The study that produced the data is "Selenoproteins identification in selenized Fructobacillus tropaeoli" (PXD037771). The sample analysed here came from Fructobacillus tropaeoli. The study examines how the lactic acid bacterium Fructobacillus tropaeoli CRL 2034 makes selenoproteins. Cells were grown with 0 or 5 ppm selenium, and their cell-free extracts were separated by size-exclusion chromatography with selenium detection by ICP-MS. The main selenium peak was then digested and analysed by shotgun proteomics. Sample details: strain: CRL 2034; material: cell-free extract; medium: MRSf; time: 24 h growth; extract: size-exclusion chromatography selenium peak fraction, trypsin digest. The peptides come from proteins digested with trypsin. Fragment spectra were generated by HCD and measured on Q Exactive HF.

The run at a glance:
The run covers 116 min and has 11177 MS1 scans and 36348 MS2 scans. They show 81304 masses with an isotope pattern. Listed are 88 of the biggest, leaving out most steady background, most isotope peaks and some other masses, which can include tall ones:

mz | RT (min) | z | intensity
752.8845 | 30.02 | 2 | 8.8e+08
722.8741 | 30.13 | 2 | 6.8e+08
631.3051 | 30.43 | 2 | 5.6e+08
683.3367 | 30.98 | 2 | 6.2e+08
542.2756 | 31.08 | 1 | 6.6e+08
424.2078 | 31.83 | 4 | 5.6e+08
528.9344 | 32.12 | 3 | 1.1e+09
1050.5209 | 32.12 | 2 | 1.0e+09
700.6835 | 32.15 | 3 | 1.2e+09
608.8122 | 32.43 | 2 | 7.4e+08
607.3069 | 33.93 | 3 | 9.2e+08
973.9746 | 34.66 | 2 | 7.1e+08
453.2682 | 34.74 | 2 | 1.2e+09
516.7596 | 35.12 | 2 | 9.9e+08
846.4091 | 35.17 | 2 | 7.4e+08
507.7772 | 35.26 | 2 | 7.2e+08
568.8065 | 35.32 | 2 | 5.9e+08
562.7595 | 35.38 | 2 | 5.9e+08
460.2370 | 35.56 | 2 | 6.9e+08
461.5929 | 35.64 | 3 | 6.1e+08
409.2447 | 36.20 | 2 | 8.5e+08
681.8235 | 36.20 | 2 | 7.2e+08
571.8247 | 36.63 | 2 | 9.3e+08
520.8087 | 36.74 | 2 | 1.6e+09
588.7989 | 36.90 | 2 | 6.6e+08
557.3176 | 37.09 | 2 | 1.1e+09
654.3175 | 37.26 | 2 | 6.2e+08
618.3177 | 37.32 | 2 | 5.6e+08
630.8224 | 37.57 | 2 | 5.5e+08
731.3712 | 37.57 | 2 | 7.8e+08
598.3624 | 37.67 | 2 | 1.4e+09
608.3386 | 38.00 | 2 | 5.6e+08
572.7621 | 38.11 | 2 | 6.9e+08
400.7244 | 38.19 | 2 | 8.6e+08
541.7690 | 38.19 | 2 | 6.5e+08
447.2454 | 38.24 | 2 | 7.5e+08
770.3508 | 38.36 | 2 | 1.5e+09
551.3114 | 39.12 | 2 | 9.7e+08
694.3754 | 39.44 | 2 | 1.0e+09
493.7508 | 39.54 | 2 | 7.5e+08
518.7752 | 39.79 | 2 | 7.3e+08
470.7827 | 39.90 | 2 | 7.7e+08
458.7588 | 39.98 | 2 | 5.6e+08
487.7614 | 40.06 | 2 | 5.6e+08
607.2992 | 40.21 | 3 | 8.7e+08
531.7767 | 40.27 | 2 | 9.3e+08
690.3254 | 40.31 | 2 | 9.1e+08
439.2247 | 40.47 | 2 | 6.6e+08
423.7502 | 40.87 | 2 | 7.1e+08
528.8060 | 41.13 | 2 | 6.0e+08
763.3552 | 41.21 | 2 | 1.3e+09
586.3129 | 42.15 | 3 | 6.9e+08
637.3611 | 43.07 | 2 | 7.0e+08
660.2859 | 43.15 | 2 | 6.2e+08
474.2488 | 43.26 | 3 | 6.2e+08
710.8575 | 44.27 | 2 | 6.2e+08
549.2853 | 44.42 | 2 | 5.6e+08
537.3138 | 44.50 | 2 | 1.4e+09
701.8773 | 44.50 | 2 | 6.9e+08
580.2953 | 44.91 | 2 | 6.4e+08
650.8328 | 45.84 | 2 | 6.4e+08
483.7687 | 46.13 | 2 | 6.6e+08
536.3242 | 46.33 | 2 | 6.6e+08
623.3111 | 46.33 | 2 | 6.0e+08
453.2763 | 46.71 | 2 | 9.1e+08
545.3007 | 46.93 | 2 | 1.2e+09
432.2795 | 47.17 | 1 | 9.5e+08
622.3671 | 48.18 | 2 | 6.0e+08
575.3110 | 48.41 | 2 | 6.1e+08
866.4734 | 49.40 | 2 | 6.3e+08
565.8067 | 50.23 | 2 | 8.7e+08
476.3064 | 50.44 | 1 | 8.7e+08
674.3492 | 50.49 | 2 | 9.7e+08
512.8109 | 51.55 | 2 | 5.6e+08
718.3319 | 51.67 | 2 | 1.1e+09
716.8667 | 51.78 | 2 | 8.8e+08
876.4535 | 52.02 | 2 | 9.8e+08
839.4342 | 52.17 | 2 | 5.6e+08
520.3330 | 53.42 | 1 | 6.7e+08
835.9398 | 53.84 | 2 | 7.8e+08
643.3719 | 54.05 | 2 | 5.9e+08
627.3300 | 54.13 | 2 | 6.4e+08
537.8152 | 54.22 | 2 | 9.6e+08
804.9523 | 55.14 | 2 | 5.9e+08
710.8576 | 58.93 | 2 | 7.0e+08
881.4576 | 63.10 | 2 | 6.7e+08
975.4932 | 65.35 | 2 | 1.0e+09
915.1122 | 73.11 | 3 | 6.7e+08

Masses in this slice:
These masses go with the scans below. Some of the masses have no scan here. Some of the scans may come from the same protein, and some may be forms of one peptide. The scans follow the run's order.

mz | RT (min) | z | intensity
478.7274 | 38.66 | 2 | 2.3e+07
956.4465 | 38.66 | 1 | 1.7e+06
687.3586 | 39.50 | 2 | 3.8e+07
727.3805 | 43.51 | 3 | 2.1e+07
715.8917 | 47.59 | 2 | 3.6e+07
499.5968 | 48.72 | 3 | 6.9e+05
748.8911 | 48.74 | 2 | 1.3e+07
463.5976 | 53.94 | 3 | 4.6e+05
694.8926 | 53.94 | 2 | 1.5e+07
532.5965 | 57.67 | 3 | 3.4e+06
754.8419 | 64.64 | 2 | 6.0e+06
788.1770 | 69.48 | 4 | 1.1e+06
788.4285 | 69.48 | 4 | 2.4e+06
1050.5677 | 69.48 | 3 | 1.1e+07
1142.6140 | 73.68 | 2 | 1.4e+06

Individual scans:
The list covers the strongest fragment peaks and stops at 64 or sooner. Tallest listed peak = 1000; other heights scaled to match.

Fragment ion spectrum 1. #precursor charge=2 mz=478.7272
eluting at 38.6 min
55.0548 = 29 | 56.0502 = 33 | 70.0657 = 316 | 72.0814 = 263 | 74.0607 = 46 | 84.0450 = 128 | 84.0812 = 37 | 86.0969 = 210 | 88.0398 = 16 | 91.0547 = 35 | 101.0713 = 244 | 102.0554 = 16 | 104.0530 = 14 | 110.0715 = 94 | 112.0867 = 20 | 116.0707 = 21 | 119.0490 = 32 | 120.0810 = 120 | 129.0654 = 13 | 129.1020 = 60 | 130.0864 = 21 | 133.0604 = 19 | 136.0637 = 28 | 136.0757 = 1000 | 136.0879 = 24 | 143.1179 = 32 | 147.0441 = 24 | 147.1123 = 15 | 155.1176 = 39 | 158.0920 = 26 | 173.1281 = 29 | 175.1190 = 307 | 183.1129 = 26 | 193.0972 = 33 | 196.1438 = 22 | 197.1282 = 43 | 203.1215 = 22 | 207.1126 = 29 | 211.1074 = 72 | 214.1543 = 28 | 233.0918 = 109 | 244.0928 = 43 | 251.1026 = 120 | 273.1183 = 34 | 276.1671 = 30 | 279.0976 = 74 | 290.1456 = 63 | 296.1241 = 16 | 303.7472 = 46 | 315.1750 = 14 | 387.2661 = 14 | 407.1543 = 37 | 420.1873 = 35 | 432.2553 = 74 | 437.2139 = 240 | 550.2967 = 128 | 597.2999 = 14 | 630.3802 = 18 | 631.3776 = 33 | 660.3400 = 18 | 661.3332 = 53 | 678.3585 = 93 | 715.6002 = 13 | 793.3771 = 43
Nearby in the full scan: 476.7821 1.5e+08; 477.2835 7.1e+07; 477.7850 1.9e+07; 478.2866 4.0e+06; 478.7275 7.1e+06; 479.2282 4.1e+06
Ranked matches:
1. YDQIFDR, probability 99%
Fragment ions: 84.0450 (imm Q-NH3), 86.0969 (imm L/I), 88.0398 (imm D), 101.0713 (imm Q), 112.0867 (imm R-NH3), 120.0810 (imm F), 136.0757 (imm Y), 158.0920 (y1-NH3), 175.1190 (y1), 244.0928 (internal DQ), 251.1026 (a2), 273.1183 (y2-NH3), 279.0976 (b2), 290.1456 (y2), 407.1543 (b3), 420.1873 (y3-NH3), 437.2139 (y3), 550.2967 (y4), 660.3400 (y5-H2O), 661.3332 (y5-NH3), 678.3585 (y5), 793.3771 (y6)

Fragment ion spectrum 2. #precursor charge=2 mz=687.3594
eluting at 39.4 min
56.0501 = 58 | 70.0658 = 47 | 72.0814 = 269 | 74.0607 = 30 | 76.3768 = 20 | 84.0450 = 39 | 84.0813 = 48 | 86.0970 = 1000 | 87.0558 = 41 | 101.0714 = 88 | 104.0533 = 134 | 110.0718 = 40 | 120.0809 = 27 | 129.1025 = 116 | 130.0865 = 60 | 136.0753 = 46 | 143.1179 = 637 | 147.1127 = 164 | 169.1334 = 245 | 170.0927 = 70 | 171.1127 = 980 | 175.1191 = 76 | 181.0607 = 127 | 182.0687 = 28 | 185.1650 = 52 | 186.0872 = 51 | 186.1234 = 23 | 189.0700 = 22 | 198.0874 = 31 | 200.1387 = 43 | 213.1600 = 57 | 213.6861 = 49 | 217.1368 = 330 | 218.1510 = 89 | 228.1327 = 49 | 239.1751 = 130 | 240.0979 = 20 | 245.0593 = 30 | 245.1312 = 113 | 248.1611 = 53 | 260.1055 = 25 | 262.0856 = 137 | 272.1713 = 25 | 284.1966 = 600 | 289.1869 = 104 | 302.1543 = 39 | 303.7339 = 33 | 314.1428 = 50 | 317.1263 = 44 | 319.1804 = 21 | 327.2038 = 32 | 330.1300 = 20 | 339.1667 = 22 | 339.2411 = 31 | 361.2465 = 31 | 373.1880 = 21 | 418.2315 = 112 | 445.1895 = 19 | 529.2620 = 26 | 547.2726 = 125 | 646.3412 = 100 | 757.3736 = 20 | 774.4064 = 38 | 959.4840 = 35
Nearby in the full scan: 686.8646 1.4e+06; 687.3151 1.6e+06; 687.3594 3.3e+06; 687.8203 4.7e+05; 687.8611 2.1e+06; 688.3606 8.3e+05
Ranked matches:
1. AVLMGQQVEEAAK, probability 99%
Fragment ions: 72.0814 (imm V), 84.0450 (imm E-H2O), 84.0813 (imm K-NH3), 86.0970 (imm L/I), 101.0714 (imm Q), 104.0533 (imm M), 129.1025 (y1-H2O), 130.0865 (y1-NH3), 143.1179 (a2), 147.1127 (y1), 171.1127 (b2), 185.1650 (internal VL-CO), 186.0872 (internal GQ), 189.0700 (internal MG), 200.1387 (y2-H2O), 213.1600 (internal VL), 217.1368 (internal LM-CO), 218.1510 (y2), 228.1327 (internal QV), 245.1312 (internal LM), 284.1966 (b3), 289.1869 (y3), 302.1543 (internal LMG), 317.1263 (internal MGQ), 330.1300 (internal EEA), 418.2315 (y4), 445.1895 (internal MGQQ), 529.2620 (y5-H2O), 547.2726 (y5), 646.3412 (y6), 757.3736 (y7-NH3), 774.4064 (y7), 959.4840 (y9)

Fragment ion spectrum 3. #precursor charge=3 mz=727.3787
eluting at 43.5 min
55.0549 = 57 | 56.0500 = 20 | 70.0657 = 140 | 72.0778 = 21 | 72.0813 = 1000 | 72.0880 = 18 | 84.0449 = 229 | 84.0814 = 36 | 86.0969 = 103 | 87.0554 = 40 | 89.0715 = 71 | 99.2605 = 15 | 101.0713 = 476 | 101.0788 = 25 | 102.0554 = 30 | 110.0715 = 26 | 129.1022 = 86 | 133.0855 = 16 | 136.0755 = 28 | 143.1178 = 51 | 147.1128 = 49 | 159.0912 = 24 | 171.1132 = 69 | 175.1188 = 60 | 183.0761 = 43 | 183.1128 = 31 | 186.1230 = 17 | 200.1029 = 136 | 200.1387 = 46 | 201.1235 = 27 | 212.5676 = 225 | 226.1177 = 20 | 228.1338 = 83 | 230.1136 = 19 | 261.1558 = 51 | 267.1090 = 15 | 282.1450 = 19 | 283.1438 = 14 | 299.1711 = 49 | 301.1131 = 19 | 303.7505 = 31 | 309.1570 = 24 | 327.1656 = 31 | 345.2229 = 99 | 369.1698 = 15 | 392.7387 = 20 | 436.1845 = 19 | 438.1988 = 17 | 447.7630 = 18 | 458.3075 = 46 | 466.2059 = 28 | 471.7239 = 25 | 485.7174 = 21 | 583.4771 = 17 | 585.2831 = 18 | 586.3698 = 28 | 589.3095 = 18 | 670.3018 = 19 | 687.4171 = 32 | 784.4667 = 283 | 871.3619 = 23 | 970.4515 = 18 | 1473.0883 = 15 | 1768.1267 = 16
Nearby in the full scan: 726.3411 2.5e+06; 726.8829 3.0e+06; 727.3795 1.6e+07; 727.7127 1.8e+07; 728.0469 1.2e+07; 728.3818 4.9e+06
Ranked matches:
1. AQEHFGSNVQVAQPTQIGLR, probability 99%
Fragment ions: 70.0657 (imm P), 72.0813 (imm V), 84.0449 (imm E-H2O), 86.0969 (imm L/I), 87.0554 (imm N), 101.0713 (imm Q), 102.0554 (imm E), 110.0715 (imm H), 143.1178 (internal VA-CO), 171.1132 (internal VA), 175.1188 (y1), 183.0761 (b2-NH3), 200.1029 (b2), 200.1387 (internal VQ-CO), 226.1177 (internal QP), 228.1338 (internal VQ), 230.1136 (internal TQ), 267.1090 (internal EH), 299.1711 (internal QVA), 309.1570 (internal QPT-H2O), 327.1656 (internal QPT), 345.2229 (y3), 392.7387 (y7²⁺), 436.1845 (b8²⁺), 447.7630 (y8-H2O²⁺), 458.3075 (y4), 466.2059 (b4), 485.7174 (b9²⁺), 586.3698 (y5), 670.3018 (b6), 687.4171 (y6), 784.4667 (y7), 871.3619 (b8), 970.4515 (b9)

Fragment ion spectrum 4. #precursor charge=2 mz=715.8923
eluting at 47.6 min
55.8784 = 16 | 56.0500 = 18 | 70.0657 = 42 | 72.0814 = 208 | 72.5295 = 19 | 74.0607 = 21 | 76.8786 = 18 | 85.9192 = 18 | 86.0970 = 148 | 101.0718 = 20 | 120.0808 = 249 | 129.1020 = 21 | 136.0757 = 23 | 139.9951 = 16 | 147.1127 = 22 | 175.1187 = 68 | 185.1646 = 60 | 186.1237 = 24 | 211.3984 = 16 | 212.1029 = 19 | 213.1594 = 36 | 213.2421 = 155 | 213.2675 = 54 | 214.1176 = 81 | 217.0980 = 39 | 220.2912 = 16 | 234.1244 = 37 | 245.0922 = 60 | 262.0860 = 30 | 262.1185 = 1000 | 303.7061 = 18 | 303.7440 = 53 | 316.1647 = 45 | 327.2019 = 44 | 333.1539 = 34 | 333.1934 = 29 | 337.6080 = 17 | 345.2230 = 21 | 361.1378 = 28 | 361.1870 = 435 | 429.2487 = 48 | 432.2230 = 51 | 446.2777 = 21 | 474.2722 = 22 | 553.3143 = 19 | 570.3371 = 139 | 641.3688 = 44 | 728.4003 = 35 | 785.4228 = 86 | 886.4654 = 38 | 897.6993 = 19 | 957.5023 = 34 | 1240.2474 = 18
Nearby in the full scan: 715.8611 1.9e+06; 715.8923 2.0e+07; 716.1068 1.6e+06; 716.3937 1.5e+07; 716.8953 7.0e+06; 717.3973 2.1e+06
Ranked matches:
1. FNVIATGSAPGAGLR, probability 99%
Fragment ions: 70.0657 (imm P), 72.0814 (imm V), 74.0607 (imm T), 86.0970 (imm L/I), 120.0808 (imm F), 175.1187 (y1), 185.1646 (internal VI-CO), 186.1237 (internal NV-CO), 213.1594 (internal VI), 214.1176 (internal NV), 234.1244 (a2), 245.0922 (b2-NH3), 262.1185 (b2), 327.2019 (internal NVI), 333.1934 (a3), 345.2230 (y3), 361.1870 (b3), 446.2777 (a4), 474.2722 (b4), 553.3143 (y6-NH3), 570.3371 (y6), 641.3688 (y7), 728.4003 (y8), 785.4228 (y9), 886.4654 (y10), 957.5023 (y11)

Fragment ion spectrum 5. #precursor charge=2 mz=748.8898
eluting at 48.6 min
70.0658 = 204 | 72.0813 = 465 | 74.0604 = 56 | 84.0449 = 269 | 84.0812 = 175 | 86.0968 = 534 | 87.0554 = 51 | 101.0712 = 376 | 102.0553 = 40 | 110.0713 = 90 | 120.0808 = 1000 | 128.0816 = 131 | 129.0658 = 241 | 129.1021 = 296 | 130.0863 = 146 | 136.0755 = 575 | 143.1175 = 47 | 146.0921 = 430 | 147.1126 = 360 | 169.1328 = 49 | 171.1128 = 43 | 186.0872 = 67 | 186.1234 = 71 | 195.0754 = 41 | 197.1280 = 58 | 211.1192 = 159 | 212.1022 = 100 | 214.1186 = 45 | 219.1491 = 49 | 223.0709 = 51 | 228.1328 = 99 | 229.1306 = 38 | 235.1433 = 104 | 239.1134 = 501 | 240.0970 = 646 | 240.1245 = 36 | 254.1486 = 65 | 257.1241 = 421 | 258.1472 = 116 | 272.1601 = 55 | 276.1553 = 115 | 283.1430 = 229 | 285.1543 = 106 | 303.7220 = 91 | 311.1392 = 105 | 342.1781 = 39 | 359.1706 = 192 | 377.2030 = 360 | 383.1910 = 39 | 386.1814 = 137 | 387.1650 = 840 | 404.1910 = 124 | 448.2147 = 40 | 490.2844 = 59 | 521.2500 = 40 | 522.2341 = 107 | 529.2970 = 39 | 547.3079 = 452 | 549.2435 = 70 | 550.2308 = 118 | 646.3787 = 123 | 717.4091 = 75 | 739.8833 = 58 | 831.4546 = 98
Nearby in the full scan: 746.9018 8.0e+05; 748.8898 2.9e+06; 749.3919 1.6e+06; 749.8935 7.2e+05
Ranked matches:
1. QQFYVNAVGLTEK, probability 99%
Fragment ions: 72.0813 (imm V), 74.0604 (imm T), 84.0449 (imm E-H2O), 84.0812 (imm K-NH3), 86.0968 (imm L/I), 87.0554 (imm N), 101.0712 (a1), 102.0553 (imm E), 120.0808 (imm F), 129.1021 (y1-H2O), 130.0863 (y1-NH3), 136.0755 (imm Y), 143.1175 (internal AV-CO), 147.1126 (y1), 171.1128 (internal AV), 186.0872 (internal NA), 186.1234 (internal VN-CO), 214.1186 (internal VN), 228.1328 (internal AVG), 229.1306 (a2), 239.1134 (b2-H2O), 240.0970 (b2-NH3), 254.1486 (internal GLT-H2O), 257.1241 (b2), 258.1472 (y2-H2O), 272.1601 (internal GLT), 276.1553 (y2), 283.1430 (internal FY-CO), 285.1543 (internal VNA), 311.1392 (internal FY), 342.1781 (internal NAVG), 377.2030 (y3), 386.1814 (b3-H2O), 387.1650 (b3-NH3), 404.1910 (b3), 490.2844 (y4), 529.2970 (y5-H2O), 547.3079 (y5), 549.2435 (b4-H2O), 550.2308 (b4-NH3), 646.3787 (y6), 717.4091 (y7), 739.8833 (prec-H2O²⁺), 831.4546 (y8)

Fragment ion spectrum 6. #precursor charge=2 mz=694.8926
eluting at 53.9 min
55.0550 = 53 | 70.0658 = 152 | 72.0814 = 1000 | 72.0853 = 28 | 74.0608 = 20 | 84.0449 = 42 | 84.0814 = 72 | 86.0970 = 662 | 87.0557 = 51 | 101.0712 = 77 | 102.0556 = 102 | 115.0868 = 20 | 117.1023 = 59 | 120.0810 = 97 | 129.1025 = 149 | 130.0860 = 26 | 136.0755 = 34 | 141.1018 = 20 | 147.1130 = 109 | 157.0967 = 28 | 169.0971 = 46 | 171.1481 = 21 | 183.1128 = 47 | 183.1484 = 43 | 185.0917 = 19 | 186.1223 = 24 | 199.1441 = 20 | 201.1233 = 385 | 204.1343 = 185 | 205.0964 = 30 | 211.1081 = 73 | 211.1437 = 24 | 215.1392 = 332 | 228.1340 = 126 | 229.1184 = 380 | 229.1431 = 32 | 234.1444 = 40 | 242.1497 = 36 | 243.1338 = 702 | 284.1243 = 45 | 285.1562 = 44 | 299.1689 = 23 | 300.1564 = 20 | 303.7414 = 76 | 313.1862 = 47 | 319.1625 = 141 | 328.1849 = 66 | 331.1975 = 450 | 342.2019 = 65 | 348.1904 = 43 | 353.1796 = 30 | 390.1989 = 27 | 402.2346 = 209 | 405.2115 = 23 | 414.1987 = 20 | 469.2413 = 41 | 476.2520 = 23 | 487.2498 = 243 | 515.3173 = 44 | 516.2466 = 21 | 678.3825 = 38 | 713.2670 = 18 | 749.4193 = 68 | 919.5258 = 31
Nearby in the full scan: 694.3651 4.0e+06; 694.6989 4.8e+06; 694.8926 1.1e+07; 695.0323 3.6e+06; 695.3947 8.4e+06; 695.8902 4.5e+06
Ranked matches:
1. LEVQGLAYLAPSK, probability 99%
Fragment ions: 70.0658 (imm P), 72.0814 (imm V), 84.0449 (imm E-H2O), 84.0814 (imm K-NH3), 86.0970 (imm L/I), 101.0712 (imm Q), 102.0556 (imm E), 129.1025 (y1-H2O), 130.0860 (y1-NH3), 136.0755 (imm Y), 141.1018 (internal AP-CO), 147.1130 (y1), 157.0967 (internal PS-CO), 169.0971 (internal AP), 185.0917 (internal PS), 201.1233 (internal EV-CO), 211.1081 (internal EV-H2O), 215.1392 (a2), 228.1340 (internal VQ), 229.1184 (internal EV), 234.1444 (y2), 242.1497 (internal GLA), 243.1338 (b2), 285.1562 (internal VQG), 299.1689 (internal QGL), 313.1862 (y3-H2O), 331.1975 (y3), 342.2019 (b3), 348.1904 (internal LAY), 402.2346 (y4), 405.2115 (internal GLAY), 414.1987 (internal EVQG), 515.3173 (y5), 678.3825 (y6), 749.4193 (y7), 919.5258 (y9)

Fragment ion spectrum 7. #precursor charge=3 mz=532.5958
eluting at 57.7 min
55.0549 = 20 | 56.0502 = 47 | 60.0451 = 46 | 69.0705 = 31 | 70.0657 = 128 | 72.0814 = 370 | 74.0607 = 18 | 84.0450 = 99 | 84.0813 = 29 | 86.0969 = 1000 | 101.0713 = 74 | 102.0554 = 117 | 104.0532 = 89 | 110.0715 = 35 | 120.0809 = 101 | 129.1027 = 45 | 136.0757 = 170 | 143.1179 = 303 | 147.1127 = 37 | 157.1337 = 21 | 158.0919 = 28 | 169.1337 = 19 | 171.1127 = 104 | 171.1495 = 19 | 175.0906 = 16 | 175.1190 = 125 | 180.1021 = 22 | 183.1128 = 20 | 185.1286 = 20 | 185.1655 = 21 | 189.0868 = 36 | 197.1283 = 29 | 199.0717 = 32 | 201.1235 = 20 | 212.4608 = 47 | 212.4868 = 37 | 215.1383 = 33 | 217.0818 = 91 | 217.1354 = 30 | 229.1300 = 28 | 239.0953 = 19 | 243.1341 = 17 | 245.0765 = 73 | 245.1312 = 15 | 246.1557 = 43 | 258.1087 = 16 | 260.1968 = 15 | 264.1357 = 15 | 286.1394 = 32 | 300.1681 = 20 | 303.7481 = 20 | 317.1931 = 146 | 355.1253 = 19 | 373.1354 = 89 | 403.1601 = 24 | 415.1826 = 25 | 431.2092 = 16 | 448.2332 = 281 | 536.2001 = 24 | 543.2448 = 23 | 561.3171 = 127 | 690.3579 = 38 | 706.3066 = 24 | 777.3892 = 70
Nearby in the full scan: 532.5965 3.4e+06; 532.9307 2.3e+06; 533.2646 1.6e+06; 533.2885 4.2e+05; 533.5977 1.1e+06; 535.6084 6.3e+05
Ranked matches:
1. AVDEQYLSEIMAAR, probability 99%
Fragment ions: 60.0451 (imm S), 72.0814 (imm V), 84.0450 (imm E-H2O), 86.0969 (imm L/I), 101.0713 (imm Q), 102.0554 (imm E), 104.0532 (imm M), 136.0757 (imm Y), 143.1179 (a2), 158.0919 (y1-NH3), 171.1127 (b2), 175.1190 (y1), 183.1128 (internal LS-H2O), 189.0868 (internal SE-CO), 199.0717 (internal SE-H2O), 201.1235 (internal LS), 215.1383 (internal EI-CO), 217.0818 (internal SE), 217.1354 (internal IM-CO), 229.1300 (y2-NH3), 243.1341 (internal EI), 245.0765 (internal DE), 245.1312 (internal IM), 246.1557 (y2), 258.1087 (internal EQ), 286.1394 (b3), 300.1681 (y3-NH3), 317.1931 (y3), 355.1253 (internal DEQ-H2O), 373.1354 (internal DEQ), 415.1826 (b4), 431.2092 (y4-NH3), 448.2332 (y4), 536.2001 (internal DEQY), 543.2448 (b5), 561.3171 (y5), 690.3579 (y6), 706.3066 (b6), 777.3892 (y7)

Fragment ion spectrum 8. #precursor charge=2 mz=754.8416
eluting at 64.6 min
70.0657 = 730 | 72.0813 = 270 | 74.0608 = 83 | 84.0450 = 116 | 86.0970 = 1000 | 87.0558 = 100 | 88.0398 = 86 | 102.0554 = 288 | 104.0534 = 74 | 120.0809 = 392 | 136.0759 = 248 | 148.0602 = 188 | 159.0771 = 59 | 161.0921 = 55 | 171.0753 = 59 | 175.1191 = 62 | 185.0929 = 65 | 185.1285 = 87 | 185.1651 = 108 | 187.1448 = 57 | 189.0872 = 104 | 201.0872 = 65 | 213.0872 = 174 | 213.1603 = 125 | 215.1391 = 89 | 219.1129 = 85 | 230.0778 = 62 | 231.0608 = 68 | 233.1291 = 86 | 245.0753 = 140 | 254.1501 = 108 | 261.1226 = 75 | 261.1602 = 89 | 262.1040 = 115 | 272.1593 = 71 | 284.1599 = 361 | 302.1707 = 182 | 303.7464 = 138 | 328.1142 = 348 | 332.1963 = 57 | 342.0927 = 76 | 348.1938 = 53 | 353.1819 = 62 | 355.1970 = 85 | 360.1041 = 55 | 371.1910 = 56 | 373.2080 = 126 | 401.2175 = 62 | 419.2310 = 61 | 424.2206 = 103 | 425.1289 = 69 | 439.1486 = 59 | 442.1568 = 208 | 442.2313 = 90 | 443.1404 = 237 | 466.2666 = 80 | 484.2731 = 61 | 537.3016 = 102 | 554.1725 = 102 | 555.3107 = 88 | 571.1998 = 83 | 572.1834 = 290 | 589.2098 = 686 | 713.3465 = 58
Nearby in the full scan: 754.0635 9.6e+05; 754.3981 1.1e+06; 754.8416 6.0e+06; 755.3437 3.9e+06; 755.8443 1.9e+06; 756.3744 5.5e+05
Ranked matches:
1. STLASLFAEPDDNE, probability 90%
Fragment ions: 70.0657 (imm P), 74.0608 (imm T), 84.0450 (imm E-H2O), 86.0970 (imm L/I), 87.0558 (imm N), 88.0398 (imm D), 102.0554 (imm E), 120.0809 (imm F), 148.0602 (y1), 159.0771 (internal AS), 161.0921 (a2), 171.0753 (b2-H2O), 185.0929 (internal PD-CO), 185.1285 (internal LA), 187.1448 (internal TL-CO), 189.0872 (b2), 201.0872 (internal AE), 213.0872 (internal PD), 215.1391 (internal TL), 219.1129 (internal FA), 230.0778 (internal DN), 231.0608 (internal DD), 245.0753 (y2-NH3), 254.1501 (internal LAS-H2O), 261.1602 (internal LF), 262.1040 (y2), 272.1593 (internal LAS), 284.1599 (b3-H2O), 302.1707 (b3), 328.1142 (internal PDD), 332.1963 (internal LFA), 348.1938 (internal SLF), 355.1970 (b4-H2O), 360.1041 (y3-NH3), 373.2080 (b4), 419.2310 (internal ASLF), 442.1568 (internal PDDN), 442.2313 (b5-H2O), 555.3107 (b6-H2O), 571.1998 (y5-H2O), 572.1834 (y5-NH3), 589.2098 (y5)

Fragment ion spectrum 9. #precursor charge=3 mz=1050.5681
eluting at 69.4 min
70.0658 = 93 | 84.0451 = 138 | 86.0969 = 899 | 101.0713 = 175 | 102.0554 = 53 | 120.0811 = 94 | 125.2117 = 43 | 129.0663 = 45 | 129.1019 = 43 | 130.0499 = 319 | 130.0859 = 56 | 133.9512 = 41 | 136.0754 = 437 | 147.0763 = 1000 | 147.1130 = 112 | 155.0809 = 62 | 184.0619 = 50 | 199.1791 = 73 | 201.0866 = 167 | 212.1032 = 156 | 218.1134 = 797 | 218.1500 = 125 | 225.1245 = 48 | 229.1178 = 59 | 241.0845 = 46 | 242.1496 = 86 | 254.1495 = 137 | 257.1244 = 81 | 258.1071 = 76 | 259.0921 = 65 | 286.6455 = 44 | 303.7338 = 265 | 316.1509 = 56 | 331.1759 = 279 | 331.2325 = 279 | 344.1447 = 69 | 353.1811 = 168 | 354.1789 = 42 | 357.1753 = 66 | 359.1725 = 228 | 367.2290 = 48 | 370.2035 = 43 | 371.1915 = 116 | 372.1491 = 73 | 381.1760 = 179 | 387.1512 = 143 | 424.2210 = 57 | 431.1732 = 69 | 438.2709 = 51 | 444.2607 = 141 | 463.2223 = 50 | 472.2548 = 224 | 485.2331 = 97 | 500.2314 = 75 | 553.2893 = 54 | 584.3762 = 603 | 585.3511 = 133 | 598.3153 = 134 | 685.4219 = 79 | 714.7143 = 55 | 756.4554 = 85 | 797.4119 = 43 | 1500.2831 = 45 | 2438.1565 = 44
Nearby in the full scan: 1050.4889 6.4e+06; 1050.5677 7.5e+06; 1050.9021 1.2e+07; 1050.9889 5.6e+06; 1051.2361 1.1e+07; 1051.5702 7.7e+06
Ranked matches:
1. LDQQLQAIGAEELPGGFLITGGNAATPGVLAK, probability 90%
Fragment ions: 70.0658 (imm P), 84.0451 (imm E-H2O), 86.0969 (imm L/I), 101.0713 (imm Q), 102.0554 (imm E), 120.0811 (imm F), 129.1019 (y1-H2O), 130.0859 (y1-NH3), 147.1130 (y1), 212.1032 (internal PGG), 218.1500 (y2), 229.1178 (b2), 242.1496 (internal AIG), 254.1495 (internal PGV), 257.1244 (internal NAA), 258.1071 (internal GAE), 331.2325 (y3), 357.1753 (b3), 359.1725 (internal PGGF), 371.1915 (internal IGAE), 372.1491 (internal DQQ), 387.1512 (internal GAEE), 438.2709 (internal PGVLA), 472.2548 (internal PGGFL), 485.2331 (b4), 584.3762 (y6), 598.3153 (b5), 685.4219 (y7), 756.4554 (y8), 797.4119 (b7)

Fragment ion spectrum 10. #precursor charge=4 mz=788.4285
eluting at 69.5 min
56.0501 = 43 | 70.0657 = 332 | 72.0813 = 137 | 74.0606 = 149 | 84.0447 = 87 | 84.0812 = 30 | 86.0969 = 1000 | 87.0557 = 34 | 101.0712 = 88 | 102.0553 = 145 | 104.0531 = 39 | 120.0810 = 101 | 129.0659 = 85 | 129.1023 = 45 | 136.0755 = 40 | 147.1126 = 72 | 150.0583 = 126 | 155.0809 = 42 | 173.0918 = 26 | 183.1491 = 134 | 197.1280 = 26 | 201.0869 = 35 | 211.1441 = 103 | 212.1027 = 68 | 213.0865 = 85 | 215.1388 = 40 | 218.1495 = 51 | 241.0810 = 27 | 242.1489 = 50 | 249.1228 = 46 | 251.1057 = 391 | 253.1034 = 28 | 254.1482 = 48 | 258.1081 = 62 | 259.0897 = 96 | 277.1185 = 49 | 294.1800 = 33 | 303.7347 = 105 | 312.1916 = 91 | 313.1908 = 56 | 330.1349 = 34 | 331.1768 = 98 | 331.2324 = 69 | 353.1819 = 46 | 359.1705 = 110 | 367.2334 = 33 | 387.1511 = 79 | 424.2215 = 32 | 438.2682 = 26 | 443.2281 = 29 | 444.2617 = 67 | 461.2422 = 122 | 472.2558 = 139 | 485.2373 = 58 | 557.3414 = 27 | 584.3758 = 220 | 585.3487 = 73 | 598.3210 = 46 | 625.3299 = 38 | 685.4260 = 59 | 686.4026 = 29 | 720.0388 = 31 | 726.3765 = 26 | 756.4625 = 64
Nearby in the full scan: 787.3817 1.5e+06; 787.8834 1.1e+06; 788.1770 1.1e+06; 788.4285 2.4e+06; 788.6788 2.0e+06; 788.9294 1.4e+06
Ranked matches:
1. LDQQLQAIGAEELPGGFLITGGNAATPGVLAK picked at isotope +1, probability 90%
Fragment ions: 70.0657 (imm P), 72.0813 (imm V), 74.0606 (y1²⁺), 84.0447 (imm E-H2O), 84.0812 (imm K-NH3), 86.0969 (imm L/I), 87.0557 (imm N), 101.0712 (imm Q), 102.0553 (imm E), 120.0810 (imm F), 129.0659 (internal GA), 129.1023 (y1-H2O), 147.1126 (y1), 155.0809 (internal PG), 173.0918 (internal AT), 183.1491 (internal LP-CO), 197.1280 (internal IT-H2O), 201.0869 (internal AE), 211.1441 (internal LP), 212.1027 (internal PGG), 215.1388 (internal IT), 218.1495 (y2), 242.1489 (internal QL), 254.1482 (internal PGV), 258.1081 (internal GAE), 331.2324 (y3), 359.1705 (internal PGGF), 367.2334 (internal PGVL), 387.1511 (internal GAEE), 438.2682 (internal PGVLA), 472.2558 (internal PGGFL), 485.2373 (b4), 584.3758 (y6), 598.3210 (b5), 685.4260 (y7), 726.3765 (b6), 756.4625 (y8)

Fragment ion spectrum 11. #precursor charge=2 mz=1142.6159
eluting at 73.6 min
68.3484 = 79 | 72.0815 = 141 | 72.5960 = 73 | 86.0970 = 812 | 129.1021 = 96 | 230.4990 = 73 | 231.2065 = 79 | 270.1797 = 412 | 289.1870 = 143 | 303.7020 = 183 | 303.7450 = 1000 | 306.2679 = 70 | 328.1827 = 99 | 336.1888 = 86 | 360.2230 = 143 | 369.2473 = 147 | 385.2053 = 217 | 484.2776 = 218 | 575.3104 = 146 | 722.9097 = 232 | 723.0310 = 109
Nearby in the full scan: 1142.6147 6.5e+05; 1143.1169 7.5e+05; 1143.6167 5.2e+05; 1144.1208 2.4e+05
Ranked matches:
1. GVIVDINQTAEAISQAVSQAAAK, probability 90%
Fragment ions: 72.0815 (imm V), 86.0970 (imm L/I), 129.1021 (a2), 270.1797 (b3), 289.1870 (y3), 328.1827 (internal IVD), 360.2230 (y4), 369.2473 (b4), 385.2053 (internal AEAI), 484.2776 (b5), 575.3104 (y6)

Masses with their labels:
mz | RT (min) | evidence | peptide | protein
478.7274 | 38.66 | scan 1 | YDQIFDR | ftsA
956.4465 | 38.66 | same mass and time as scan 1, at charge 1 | YDQIFDR | ftsA
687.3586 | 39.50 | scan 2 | AVLMGQQVEEAAK | ftsA
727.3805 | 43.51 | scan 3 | AQEHFGSNVQVAQPTQIGLR | ftsA
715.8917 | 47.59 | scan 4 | FNVIATGSAPGAGLR | ftsA
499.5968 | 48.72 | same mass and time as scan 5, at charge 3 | QQFYVNAVGLTEK | ftsA
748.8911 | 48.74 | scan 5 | QQFYVNAVGLTEK | ftsA
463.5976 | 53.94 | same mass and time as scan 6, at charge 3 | LEVQGLAYLAPSK | ftsA
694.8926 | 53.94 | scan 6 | LEVQGLAYLAPSK | ftsA
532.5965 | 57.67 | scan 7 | AVDEQYLSEIMAAR | ftsA
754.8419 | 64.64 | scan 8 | STLASLFAEPDDNE | ftsA
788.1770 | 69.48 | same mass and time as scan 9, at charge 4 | LDQQLQAIGAEELPGGFLITGGNAATPGVLAK | ftsA
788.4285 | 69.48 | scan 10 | LDQQLQAIGAEELPGGFLITGGNAATPGVLAK picked at isotope +1 | ftsA
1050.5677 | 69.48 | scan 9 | LDQQLQAIGAEELPGGFLITGGNAATPGVLAK | ftsA
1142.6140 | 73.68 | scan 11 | GVIVDINQTAEAISQAVSQAAAK | ftsA

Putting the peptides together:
- Scans 1, 2, 3, 4, 5, 6, 7, 8, 9, 10 and 11: 10 peptides of Cell division protein FtsA (ftsA, A0A3F3GYV8). These scans cover residues 29-43, 45-67, 152-164, 271-283, 285-357, 383-395 and 437-450 of its 450 residues.